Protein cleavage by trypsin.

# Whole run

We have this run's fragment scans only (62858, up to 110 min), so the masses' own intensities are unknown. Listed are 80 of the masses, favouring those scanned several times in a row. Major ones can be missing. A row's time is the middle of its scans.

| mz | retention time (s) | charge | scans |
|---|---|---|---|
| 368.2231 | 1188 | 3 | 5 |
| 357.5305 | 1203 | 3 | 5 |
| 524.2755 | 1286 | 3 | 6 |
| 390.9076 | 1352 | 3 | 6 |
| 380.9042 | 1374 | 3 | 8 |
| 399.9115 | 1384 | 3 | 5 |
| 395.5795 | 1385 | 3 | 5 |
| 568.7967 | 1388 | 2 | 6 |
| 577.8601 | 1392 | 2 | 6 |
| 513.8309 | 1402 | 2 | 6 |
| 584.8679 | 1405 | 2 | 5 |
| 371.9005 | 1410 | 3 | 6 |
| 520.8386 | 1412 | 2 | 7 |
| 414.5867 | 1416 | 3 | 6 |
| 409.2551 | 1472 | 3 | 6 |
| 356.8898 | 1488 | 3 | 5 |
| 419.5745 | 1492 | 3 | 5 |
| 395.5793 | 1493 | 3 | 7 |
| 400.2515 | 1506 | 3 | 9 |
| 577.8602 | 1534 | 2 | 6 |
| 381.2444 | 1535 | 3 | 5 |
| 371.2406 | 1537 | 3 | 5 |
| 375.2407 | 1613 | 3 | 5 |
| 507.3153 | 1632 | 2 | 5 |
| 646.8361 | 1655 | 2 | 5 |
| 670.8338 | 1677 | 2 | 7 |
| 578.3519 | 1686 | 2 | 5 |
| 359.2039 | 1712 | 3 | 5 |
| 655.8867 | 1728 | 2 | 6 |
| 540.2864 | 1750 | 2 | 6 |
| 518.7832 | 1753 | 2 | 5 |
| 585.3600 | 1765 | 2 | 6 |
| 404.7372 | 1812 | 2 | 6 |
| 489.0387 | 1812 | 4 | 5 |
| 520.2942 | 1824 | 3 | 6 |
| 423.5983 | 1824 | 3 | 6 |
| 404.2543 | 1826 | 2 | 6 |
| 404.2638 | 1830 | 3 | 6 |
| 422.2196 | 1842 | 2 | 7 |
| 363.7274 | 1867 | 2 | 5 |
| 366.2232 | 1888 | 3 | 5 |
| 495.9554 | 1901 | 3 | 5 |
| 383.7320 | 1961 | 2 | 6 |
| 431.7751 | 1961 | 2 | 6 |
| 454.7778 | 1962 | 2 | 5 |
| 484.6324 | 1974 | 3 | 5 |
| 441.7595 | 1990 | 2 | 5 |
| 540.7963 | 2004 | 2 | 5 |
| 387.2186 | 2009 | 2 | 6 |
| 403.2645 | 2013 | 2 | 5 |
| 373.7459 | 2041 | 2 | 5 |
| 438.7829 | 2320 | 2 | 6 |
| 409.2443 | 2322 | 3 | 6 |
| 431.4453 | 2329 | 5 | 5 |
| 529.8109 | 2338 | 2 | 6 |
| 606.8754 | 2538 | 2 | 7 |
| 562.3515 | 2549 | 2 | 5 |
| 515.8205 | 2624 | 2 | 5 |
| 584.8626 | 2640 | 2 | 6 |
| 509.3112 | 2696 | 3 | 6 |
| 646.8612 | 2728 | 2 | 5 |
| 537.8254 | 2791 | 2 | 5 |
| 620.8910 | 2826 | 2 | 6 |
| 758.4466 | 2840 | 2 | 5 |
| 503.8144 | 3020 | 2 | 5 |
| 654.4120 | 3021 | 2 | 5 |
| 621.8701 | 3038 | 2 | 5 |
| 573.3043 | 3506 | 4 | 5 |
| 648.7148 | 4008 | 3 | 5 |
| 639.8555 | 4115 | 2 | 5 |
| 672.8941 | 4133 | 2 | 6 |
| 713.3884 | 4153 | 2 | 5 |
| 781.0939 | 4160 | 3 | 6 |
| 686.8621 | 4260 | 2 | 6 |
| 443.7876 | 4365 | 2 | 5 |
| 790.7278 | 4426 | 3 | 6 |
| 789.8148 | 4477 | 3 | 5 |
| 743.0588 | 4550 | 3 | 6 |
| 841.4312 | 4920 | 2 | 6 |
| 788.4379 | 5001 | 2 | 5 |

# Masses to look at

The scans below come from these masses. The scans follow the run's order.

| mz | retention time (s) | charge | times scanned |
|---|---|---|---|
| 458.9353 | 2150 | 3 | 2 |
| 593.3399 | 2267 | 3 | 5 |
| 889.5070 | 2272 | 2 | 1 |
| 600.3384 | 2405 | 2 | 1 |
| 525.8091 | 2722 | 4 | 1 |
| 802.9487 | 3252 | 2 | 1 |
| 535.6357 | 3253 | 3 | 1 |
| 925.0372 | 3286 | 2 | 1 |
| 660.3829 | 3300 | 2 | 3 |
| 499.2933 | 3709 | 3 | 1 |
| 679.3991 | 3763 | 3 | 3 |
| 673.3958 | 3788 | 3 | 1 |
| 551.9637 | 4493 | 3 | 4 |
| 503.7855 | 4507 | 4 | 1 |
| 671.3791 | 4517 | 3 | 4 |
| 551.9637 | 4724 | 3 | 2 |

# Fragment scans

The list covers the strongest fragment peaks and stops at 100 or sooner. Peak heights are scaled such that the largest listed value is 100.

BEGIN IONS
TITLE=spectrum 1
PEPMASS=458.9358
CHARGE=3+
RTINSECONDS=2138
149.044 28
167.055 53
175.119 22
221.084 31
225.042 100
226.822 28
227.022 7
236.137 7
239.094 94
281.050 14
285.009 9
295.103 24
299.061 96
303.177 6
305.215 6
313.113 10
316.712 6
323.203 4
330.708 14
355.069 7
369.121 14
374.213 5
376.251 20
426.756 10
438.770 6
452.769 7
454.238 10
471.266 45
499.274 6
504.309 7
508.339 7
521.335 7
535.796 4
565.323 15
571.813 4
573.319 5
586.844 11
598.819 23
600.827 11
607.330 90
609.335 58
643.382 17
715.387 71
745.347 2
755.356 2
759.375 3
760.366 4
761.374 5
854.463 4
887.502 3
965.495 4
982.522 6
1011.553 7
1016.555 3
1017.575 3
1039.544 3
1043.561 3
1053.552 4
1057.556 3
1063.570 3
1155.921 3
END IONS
Fragment ions: 175.119 y1 +R; 303.177 y3 +GA; 374.213 y4 +A; 471.266 y5 +P; 236.137 y5^2; 715.387 y7 +PF; 376.251 b1 +(+304.21)-A; 504.309 b2 +Q; 330.708 b3^2 +R; 452.769 b5^2 +PF; 565.323 b8^2 +PAG; 454.238 y5-NH3; 854.463 y8-NH3; 982.522 y9-NH3; 643.382 b3-NH3; 887.502 b5-NH3; 305.215 whole tag
ID: (+304.21)-AQRPFPAGAR, firm, 99%

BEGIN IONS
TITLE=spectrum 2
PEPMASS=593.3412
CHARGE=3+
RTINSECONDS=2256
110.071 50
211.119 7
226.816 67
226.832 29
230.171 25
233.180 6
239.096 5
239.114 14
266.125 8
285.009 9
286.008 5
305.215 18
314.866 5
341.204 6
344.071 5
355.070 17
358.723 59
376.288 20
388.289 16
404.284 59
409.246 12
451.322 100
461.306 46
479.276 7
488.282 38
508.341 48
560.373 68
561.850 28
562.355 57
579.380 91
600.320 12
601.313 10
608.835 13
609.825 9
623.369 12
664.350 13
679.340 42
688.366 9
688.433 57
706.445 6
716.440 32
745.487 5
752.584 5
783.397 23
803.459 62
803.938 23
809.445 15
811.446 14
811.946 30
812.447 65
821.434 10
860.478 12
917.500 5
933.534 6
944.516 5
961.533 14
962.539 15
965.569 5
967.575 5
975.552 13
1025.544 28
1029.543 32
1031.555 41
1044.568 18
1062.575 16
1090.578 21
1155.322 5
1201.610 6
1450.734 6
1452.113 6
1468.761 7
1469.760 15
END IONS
Fragment ions: 451.322 y1 +K(+304.21); 579.380 y2 +Q; 716.440 y3 +H; 358.723 y3^2; 409.246 y4^2 +T; 975.552 y6 +GT; 488.282 y6^2; 1090.578 y7 +N(+0.98); 609.825 y8^2 +Q; 404.284 b1 +(+304.21)-V; 461.306 b2 +G; 560.373 b3 +V; 688.433 b4 +Q; 803.459 b5 +N(+0.98); 860.478 b6 +G; 961.533 b7 +T; 1062.575 b8 +T; 600.320 b9^2 +H; 664.350 b10^2 +Q; 562.355 y2-NH3; 479.276 y6-H2O^2; 1201.610 y8-NH3; 601.313 y8-NH3^2; 1044.568 b8-H2O; 376.288 a1; 933.534 a7; 211.119 internal TH-CO; 239.114 internal TH; 266.125 internal HQ; 110.071 imm H; 305.215 whole tag; 962.539 b7 iso1
ID: (+304.21)-VGVQN(+0.98)GTTHQK(+304.21), firm, 99%

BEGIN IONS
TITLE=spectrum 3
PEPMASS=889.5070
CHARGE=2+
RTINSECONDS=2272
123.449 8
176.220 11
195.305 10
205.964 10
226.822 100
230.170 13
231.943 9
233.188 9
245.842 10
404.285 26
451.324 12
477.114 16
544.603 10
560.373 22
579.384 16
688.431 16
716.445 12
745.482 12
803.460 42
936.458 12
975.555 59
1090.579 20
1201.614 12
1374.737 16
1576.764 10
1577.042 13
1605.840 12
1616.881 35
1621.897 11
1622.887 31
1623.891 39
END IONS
Same neutral mass as scan 2, in a different charge state and at about the same time. Recurring here: scan 2's b3, b4, b5, y1, y2, y3, y6 and y7.
Fragment ions: 451.324 y1 +K(+304.21); 579.384 y2 +Q; 716.445 y3 +H; 975.555 y6 +GTT; 1090.579 y7 +N(+0.98); 1374.737 y10 +GVQ; 404.285 b1 +(+304.21)-V; 560.373 b3 +GV; 688.431 b4 +Q; 803.460 b5 +N(+0.98); 1201.614 y8-NH3
ID: (+304.21)-VGVQN(+0.98)GTTHQK(+304.21), firm, 99%

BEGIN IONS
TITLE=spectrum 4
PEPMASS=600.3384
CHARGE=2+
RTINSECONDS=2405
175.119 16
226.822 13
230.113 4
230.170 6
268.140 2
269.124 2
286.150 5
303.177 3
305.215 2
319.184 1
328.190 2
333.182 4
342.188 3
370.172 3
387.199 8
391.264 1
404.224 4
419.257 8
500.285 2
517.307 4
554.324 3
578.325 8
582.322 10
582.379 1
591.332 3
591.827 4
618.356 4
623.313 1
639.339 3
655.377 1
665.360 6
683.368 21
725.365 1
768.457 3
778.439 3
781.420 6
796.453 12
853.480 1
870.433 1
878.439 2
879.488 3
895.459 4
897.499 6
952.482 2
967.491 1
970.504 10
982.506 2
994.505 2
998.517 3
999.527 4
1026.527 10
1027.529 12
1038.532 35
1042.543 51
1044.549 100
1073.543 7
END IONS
Fragment ions: 175.119 y1 +R; 303.177 y2 +Q; 404.224 y3 +T; 517.307 y4 +I; 618.356 y5 +T; 781.420 y6 +Y; 419.257 b1 +(+304.21)-N; 582.322 b2 +Y; 683.368 b3 +T; 796.453 b4 +I; 897.499 b5 +T; 286.150 y2-NH3; 387.199 y3-NH3; 500.285 y4-NH3; 665.360 b3-H2O; 778.439 b4-H2O; 879.488 b5-H2O; 391.264 a1; 554.324 a2; 655.377 a3; 768.457 a4; 591.332 prec-H2O^2; 591.827 prec-NH3^2; 305.215 whole tag
ID: (+304.21)-NYTITQR, firm, 99%

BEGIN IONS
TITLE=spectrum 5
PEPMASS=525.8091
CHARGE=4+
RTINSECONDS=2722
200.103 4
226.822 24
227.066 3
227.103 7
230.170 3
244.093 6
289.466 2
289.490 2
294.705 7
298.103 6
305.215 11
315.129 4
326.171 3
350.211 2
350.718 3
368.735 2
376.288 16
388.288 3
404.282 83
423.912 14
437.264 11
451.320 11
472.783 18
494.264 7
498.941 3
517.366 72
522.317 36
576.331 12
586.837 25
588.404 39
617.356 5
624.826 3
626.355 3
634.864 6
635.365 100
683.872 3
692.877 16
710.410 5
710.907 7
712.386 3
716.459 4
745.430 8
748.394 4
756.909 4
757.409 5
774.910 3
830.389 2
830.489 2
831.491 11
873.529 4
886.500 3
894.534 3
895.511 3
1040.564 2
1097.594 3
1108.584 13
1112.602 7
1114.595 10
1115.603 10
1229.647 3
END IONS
Fragment ions: 368.735 y3^2 +K(+304.21)ER; 873.529 y4 +H; 437.264 y4^2; 472.783 y5^2 +A; 522.317 y6^2 +V; 586.837 y7^2 +E; 635.365 y8^2 +P; 423.912 y8^3; 692.877 y9^2 +D; 756.909 y10^2 +Q; 404.282 b1 +(+304.21)-V; 517.366 b2 +I; 588.404 b3 +A; 716.459 b4 +Q; 831.491 b5 +D; 626.355 y8-H2O^2; 683.872 y9-H2O^2; 748.394 y10-NH3^2; 1040.564 b7-NH3; 376.288 a1; 200.103 internal AQ; 227.103 internal PE; 244.093 internal QD; 315.129 internal AQD; 326.171 internal PEV; 305.215 whole tag; 757.409 y10^2 iso1
ID: (+304.21)-VIAQDPEVAHK(+304.21)ER, firm, 99%

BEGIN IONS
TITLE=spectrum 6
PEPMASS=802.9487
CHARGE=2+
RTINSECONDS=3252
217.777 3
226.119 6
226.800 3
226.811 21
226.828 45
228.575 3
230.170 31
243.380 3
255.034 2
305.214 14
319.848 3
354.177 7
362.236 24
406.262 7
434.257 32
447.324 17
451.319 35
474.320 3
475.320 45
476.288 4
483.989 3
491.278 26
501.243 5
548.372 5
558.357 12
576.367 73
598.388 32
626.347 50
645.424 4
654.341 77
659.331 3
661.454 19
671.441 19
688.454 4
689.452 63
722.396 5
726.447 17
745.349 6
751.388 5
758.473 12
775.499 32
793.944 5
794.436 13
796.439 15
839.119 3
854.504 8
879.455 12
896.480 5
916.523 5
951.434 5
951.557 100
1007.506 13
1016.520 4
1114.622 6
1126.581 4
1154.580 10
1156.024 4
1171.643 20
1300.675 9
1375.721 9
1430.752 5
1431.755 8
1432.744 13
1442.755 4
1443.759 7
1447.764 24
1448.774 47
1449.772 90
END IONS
Fragment ions: 451.319 y1 +K(+304.21); 598.388 y2 +F; 726.447 y3 +Q; 854.504 y4 +Q; 951.557 y5 +P; 1114.622 y6 +Y; 1171.643 y7 +G; 434.257 b1 +(+304.21)-E; 491.278 b2 +G; 654.341 b3 +Y; 751.388 b4 +P; 879.455 b5 +Q; 1007.506 b6 +Q; 1154.580 b7 +F; 406.262 a1; 626.347 a3; 1126.581 a7; 793.944 prec-H2O^2; 794.436 prec-NH3^2; 354.177 internal PQQ; 501.243 internal PQQF; 305.214 whole tag
ID: (+304.21)-EGYPQQFK(+304.21), firm, 99%

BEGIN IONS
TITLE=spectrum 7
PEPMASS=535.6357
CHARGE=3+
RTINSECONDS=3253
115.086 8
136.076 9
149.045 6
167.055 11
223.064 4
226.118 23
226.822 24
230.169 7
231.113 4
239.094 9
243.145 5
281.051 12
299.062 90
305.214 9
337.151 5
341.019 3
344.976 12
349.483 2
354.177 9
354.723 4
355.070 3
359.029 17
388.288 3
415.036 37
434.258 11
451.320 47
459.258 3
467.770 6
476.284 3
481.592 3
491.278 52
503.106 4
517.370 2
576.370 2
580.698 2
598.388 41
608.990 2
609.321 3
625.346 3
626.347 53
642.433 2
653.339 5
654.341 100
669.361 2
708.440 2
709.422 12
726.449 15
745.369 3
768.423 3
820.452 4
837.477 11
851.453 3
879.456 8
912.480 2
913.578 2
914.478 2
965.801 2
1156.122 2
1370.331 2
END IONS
Same neutral mass as scan 6, in a different charge state and at about the same time. Recurring here: scan 6's b1, b2, b3, b5, y1, y2 and y3.
Fragment ions: 451.320 y1 +K(+304.21); 598.388 y2 +F; 726.449 y3 +Q; 476.284 y5^2 +PQ; 434.258 b1 +(+304.21)-E; 491.278 b2 +G; 654.341 b3 +Y; 879.456 b5 +PQ; 708.440 y3-H2O; 709.422 y3-NH3; 837.477 y4-NH3; 467.770 y5-NH3^2; 626.347 a3; 851.453 a5; 226.118 internal PQ; 354.177 internal PQQ; 136.076 imm Y; 305.214 whole tag
ID: (+304.21)-EGYPQQFK(+304.21), firm, 99%

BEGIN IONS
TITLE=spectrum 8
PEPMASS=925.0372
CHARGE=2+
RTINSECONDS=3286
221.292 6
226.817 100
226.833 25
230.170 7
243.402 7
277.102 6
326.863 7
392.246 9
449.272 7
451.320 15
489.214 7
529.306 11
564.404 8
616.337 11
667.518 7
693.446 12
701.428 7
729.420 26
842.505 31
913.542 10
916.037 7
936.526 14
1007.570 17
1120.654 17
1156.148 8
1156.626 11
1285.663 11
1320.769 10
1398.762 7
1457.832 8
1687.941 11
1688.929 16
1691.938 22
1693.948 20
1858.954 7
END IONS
Fragment ions: 451.320 y1 +K(+304.21); 564.404 y2 +L; 693.446 y3 +E; 936.526 y5 +NE; 1007.570 y6 +A; 1120.654 y7 +I; 1320.769 y9 +SL; 1457.832 y10 +H; 392.246 b1 +(+304.21)-S; 529.306 b2 +H; 616.337 b3 +S; 729.420 b4 +L; 842.505 b5 +I; 913.542 b6 +A; 1156.626 b8 +NE; 1285.663 b9 +E; 1398.762 b10 +L; 701.428 a4; 916.037 prec-H2O^2
ID: (+304.21)-SHSLIANEELK(+304.21), firm, 99%

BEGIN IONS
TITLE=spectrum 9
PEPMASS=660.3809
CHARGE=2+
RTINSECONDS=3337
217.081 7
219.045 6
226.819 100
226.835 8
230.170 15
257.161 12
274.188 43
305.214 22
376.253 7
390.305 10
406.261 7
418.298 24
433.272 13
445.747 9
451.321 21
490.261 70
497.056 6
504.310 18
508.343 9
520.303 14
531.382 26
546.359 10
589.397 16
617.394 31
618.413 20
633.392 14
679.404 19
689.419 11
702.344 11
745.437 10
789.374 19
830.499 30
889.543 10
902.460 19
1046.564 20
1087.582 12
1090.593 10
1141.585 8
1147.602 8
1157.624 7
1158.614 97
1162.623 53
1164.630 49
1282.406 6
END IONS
Fragment ions: 274.188 y2 +VR; 490.261 y4 +SE; 702.344 y6 +PD; 789.374 y7 +S; 902.460 y8 +I; 418.298 b1 +(+304.21)-L; 531.382 b2 +I; 618.413 b3 +S; 830.499 b5 +PD; 1046.564 b7 +SE; 257.161 y2-NH3; 390.305 a1; 305.214 whole tag
ID: (+304.21)-LISPDSEVR, tentative, 50%

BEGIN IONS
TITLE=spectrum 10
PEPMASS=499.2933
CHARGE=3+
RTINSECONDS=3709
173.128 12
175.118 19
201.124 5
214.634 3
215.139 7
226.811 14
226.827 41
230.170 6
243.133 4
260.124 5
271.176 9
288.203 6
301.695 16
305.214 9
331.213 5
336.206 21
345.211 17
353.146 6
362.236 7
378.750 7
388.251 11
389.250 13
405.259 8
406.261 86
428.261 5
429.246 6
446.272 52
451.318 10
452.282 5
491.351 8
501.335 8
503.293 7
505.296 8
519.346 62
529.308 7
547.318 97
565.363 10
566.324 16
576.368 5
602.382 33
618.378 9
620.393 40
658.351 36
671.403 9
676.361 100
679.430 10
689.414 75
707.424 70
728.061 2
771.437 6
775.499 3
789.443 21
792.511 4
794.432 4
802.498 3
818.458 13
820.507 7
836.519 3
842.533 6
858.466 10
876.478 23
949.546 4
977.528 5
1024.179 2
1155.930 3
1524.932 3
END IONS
Fragment ions: 175.118 y1 +R; 288.203 y2 +I; 389.250 y3 +T; 446.272 y4 +G; 547.318 y5 +T; 676.361 y6 +E; 789.443 y7 +L; 876.478 y8 +S; 977.528 y9 +T; 406.261 b1 +(+304.21)-T; 519.346 b2 +I; 620.393 b3 +T; 707.424 b4 +S; 820.507 b5 +L; 949.546 b6 +E; 271.176 y2-NH3; 428.261 y4-H2O; 429.246 y4-NH3; 214.634 y4-H2O^2; 529.308 y5-H2O; 658.351 y6-H2O; 771.437 y7-H2O; 858.466 y8-H2O; 501.335 b2-H2O; 602.382 b3-H2O; 689.414 b4-H2O; 802.498 b5-H2O; 491.351 a2; 679.430 a4; 792.511 a5; 173.128 internal SL-CO; 201.124 internal SL; 215.139 internal IT; 243.133 internal LE; 260.124 internal TGT; 305.214 whole tag
ID: (+304.21)-TITSLETGTIR, firm, 99%

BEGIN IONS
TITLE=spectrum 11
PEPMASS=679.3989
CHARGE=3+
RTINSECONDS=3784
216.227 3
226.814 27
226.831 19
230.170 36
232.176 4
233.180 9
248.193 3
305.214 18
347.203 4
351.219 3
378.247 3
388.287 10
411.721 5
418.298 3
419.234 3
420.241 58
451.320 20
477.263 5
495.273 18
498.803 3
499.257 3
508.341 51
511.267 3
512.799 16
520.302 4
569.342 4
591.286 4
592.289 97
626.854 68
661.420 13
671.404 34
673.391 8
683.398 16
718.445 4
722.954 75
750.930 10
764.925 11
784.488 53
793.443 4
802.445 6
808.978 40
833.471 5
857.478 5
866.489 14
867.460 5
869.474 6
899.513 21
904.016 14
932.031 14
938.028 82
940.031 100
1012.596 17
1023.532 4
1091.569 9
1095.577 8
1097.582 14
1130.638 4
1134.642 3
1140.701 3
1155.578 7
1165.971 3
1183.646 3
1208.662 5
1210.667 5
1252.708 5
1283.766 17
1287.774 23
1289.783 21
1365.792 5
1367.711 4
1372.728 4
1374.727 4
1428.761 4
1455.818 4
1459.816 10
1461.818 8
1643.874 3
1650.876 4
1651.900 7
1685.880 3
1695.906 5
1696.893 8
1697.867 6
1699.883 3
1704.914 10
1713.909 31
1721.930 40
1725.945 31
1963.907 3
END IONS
Fragment ions: 451.320 y1 +K(+304.21); 508.341 y2 +G; 671.404 y3 +Y; 784.488 y4 +L; 899.513 y5 +D; 1012.596 y6 +L; 722.954 y7^2 +K(+304.21); 808.978 y9^2 +GN(+0.98); 420.241 b1 +(+304.21)-D; 477.263 b2 +G; 592.289 b3 +N(+0.98); 512.799 b4^2 +K(+304.21); 569.342 b5^2 +L; 1252.708 b6 +D; 626.854 b6^2; 1365.792 b7 +L; 683.398 b7^2; 764.925 b8^2 +Y; 793.443 b9^2 +G; 673.391 prec-H2O^3; 661.420 internal N(+0.98)K(+304.21)L; 718.445 internal GN(+0.98)K(+304.21)L; 305.214 whole tag
ID: (+304.21)-DGN(+0.98)K(+304.21)LDLYGK(+304.21), firm, 99%

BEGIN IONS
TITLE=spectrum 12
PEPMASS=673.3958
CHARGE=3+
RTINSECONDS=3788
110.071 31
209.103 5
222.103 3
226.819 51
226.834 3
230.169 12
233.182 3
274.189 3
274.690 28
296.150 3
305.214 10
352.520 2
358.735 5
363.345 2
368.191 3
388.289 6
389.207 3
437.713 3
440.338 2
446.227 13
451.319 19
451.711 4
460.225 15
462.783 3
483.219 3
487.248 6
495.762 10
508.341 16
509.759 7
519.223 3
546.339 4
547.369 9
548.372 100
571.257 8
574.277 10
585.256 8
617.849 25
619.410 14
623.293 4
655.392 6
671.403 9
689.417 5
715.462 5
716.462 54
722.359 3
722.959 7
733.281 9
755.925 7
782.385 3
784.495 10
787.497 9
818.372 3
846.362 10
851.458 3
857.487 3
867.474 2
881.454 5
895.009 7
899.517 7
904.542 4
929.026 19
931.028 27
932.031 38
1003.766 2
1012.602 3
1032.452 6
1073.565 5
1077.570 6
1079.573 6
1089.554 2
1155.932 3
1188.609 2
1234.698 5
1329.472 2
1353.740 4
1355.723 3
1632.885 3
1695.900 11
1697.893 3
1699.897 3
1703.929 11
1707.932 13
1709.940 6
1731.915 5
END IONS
Fragment ions: 451.319 y1 +K(+304.21); 508.341 y2 +G; 671.403 y3 +Y; 784.495 y4 +L; 899.517 y5 +D; 1012.602 y6 +L; 722.959 y7^2 +K(+304.21); 574.277 b3 +(+304.21)-DGN(-17.03); 1234.698 b6 +K(+304.21)LD; 617.849 b6^2; 755.925 b8^2 +LY; 305.214 whole tag
ID: (+304.21)-DGN(-17.03)K(+304.21)LDLYGK(+304.21), tentative, 40%

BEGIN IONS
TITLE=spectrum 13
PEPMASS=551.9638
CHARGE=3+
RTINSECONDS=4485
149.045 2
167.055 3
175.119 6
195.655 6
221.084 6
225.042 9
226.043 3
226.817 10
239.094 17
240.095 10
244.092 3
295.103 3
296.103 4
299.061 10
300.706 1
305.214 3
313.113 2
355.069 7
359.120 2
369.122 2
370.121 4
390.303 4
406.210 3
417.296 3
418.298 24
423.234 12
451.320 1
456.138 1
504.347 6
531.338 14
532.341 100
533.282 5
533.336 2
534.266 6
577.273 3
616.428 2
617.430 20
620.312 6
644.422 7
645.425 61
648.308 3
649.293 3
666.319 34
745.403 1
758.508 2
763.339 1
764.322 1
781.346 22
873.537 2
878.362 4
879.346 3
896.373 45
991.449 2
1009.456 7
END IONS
Fragment ions: 175.119 y1 +R; 423.234 y3 +FT; 666.319 y5 +N(+0.98)Q; 781.346 y6 +D; 896.373 y7 +D; 1009.456 y8 +L; 418.298 b1 +(+304.21)-I; 532.341 b2 +N; 645.425 b3 +L; 758.508 b4 +L; 873.537 b5 +D; 406.210 y3-NH3; 533.282 y4-H2O; 534.266 y4-NH3; 648.308 y5-H2O; 649.293 y5-NH3; 763.339 y6-H2O; 764.322 y6-NH3; 878.362 y7-H2O; 879.346 y7-NH3; 991.449 y8-H2O; 390.303 a1; 504.347 a2; 617.430 a3; 244.092 internal N(+0.98)Q; 359.120 internal DN(+0.98)Q; 305.214 whole tag
ID: (+304.21)-INLLDDN(+0.98)QFTR, good, 90%; alternatively (+304.21)-INLLDDNQ(+0.98)FTR, speculative, 10%

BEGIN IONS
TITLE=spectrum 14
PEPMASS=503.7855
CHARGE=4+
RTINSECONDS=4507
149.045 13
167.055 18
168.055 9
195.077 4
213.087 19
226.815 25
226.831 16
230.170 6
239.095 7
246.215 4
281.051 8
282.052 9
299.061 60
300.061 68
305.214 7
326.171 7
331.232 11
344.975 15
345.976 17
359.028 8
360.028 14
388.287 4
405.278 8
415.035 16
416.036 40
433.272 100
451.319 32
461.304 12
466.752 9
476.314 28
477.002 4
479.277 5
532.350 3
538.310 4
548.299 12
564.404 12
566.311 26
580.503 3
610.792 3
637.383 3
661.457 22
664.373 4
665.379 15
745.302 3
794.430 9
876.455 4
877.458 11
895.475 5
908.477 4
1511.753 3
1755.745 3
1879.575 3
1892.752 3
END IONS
Fragment ions: 451.319 y1 +K(+304.21); 564.404 y2 +L; 661.457 y3 +P; 331.232 y3^2; 479.277 b2 +(+304.21)-SS; 566.311 b3 +S; 665.379 b4 +V; 895.475 b6 +ET; 548.299 b3-H2O; 877.458 b6-H2O; 538.310 a3; 637.383 a4; 326.171 internal PDL; 305.214 whole tag
ID: (+304.21)-SSSVETMPDLPLK(+304.21), firm, 99%

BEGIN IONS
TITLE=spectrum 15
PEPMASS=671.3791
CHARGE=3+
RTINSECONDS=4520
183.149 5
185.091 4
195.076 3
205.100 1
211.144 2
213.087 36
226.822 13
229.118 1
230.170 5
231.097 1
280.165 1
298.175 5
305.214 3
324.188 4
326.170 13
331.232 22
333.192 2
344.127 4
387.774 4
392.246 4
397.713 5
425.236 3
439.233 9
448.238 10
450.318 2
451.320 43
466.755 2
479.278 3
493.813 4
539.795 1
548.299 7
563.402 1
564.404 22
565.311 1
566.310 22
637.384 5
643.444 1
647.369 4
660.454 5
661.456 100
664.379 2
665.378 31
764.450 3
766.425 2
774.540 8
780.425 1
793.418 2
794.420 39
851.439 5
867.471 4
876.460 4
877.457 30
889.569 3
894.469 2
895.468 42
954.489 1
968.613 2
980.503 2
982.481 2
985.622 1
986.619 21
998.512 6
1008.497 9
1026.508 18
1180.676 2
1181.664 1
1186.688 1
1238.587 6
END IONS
Same neutral mass as scan 14, at another charge and at about the same time. Recurring here: scan 14's b2, b3, b4, b6, y1, y2, y3 and y3^2.
Fragment ions: 451.320 y1 +K(+304.21); 564.404 y2 +L; 661.456 y3 +P; 331.232 y3^2; 774.540 y4 +L; 387.774 y4^2; 889.569 y5 +D; 986.619 y6 +P; 493.813 y6^2; 392.246 b1 +(+304.21)-S; 479.278 b2 +S; 566.310 b3 +S; 665.378 b4 +V; 794.420 b5 +E; 895.468 b6 +T; 1026.508 b7 +M; 1238.587 b9 +PD; 643.444 y3-H2O; 968.613 y6-H2O; 548.299 b3-H2O; 647.369 b4-H2O; 877.457 b6-H2O; 1008.497 b7-H2O; 637.384 a4; 766.425 a5; 867.471 a6; 998.512 a7; 183.149 internal LP-CO; 185.091 internal PD-CO; 211.144 internal LP; 213.087 internal PD; 229.118 internal VE; 231.097 internal ET; 326.170 internal PDL; 344.127 internal MPD; 305.214 whole tag
ID: (+304.21)-SSSVETMPDLPLK(+304.21), firm, 99%

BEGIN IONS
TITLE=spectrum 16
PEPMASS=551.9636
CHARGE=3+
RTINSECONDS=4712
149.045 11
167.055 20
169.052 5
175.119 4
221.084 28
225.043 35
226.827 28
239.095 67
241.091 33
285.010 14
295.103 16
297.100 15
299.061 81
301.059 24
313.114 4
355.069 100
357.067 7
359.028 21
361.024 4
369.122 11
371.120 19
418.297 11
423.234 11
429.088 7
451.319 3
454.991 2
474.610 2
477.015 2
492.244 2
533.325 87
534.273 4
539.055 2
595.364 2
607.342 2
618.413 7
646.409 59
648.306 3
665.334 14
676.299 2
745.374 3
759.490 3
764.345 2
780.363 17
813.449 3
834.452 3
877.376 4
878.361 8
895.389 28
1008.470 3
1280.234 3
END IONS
Same precursor as scan 13, but 4 min later. A modification may sit on another residue here, which would move the fragments between the two sites. Recurring here: that scan's b1, y1 and y3.
Fragment ions: 175.119 y1 +R; 423.234 y3 +FT; 665.334 y5 +NQ; 780.363 y6 +D; 895.389 y7 +D; 1008.470 y8 +L; 418.297 b1 +(+304.21)-I; 533.325 b2 +N(+0.98); 646.409 b3 +L; 759.490 b4 +L; 534.273 y4-NH3; 648.306 y5-NH3; 877.376 y7-H2O; 878.361 y7-NH3; 618.413 a3
ID: (+304.21)-IN(+0.98)LLDDNQFTR, firm, 99%

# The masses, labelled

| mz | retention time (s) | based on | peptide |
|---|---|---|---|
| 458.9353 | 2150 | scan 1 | (+304.21)-AQRPFPAGAR |
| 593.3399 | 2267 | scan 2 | (+304.21)-VGVQN(+0.98)GTTHQK(+304.21) |
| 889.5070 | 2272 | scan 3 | (+304.21)-VGVQN(+0.98)GTTHQK(+304.21) |
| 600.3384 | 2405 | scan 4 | (+304.21)-NYTITQR |
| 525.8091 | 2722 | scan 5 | (+304.21)-VIAQDPEVAHK(+304.21)ER |
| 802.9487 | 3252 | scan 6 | (+304.21)-EGYPQQFK(+304.21) |
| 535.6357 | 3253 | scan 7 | (+304.21)-EGYPQQFK(+304.21) |
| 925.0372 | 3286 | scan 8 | (+304.21)-SHSLIANEELK(+304.21) |
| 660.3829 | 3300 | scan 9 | (+304.21)-LISPDSEVR (only a guess) |
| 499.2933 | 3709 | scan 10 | (+304.21)-TITSLETGTIR |
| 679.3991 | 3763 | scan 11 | (+304.21)-DGN(+0.98)K(+304.21)LDLYGK(+304.21) |
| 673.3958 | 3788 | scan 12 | (+304.21)-DGN(-17.03)K(+304.21)LDLYGK(+304.21) (only a guess) |
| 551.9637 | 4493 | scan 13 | (+304.21)-INLLDDN(+0.98)QFTR (site uncertain) |
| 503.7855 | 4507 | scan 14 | (+304.21)-SSSVETMPDLPLK(+304.21) |
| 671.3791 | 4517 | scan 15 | (+304.21)-SSSVETMPDLPLK(+304.21) |
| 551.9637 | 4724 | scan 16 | (+304.21)-IN(+0.98)LLDDNQFTR |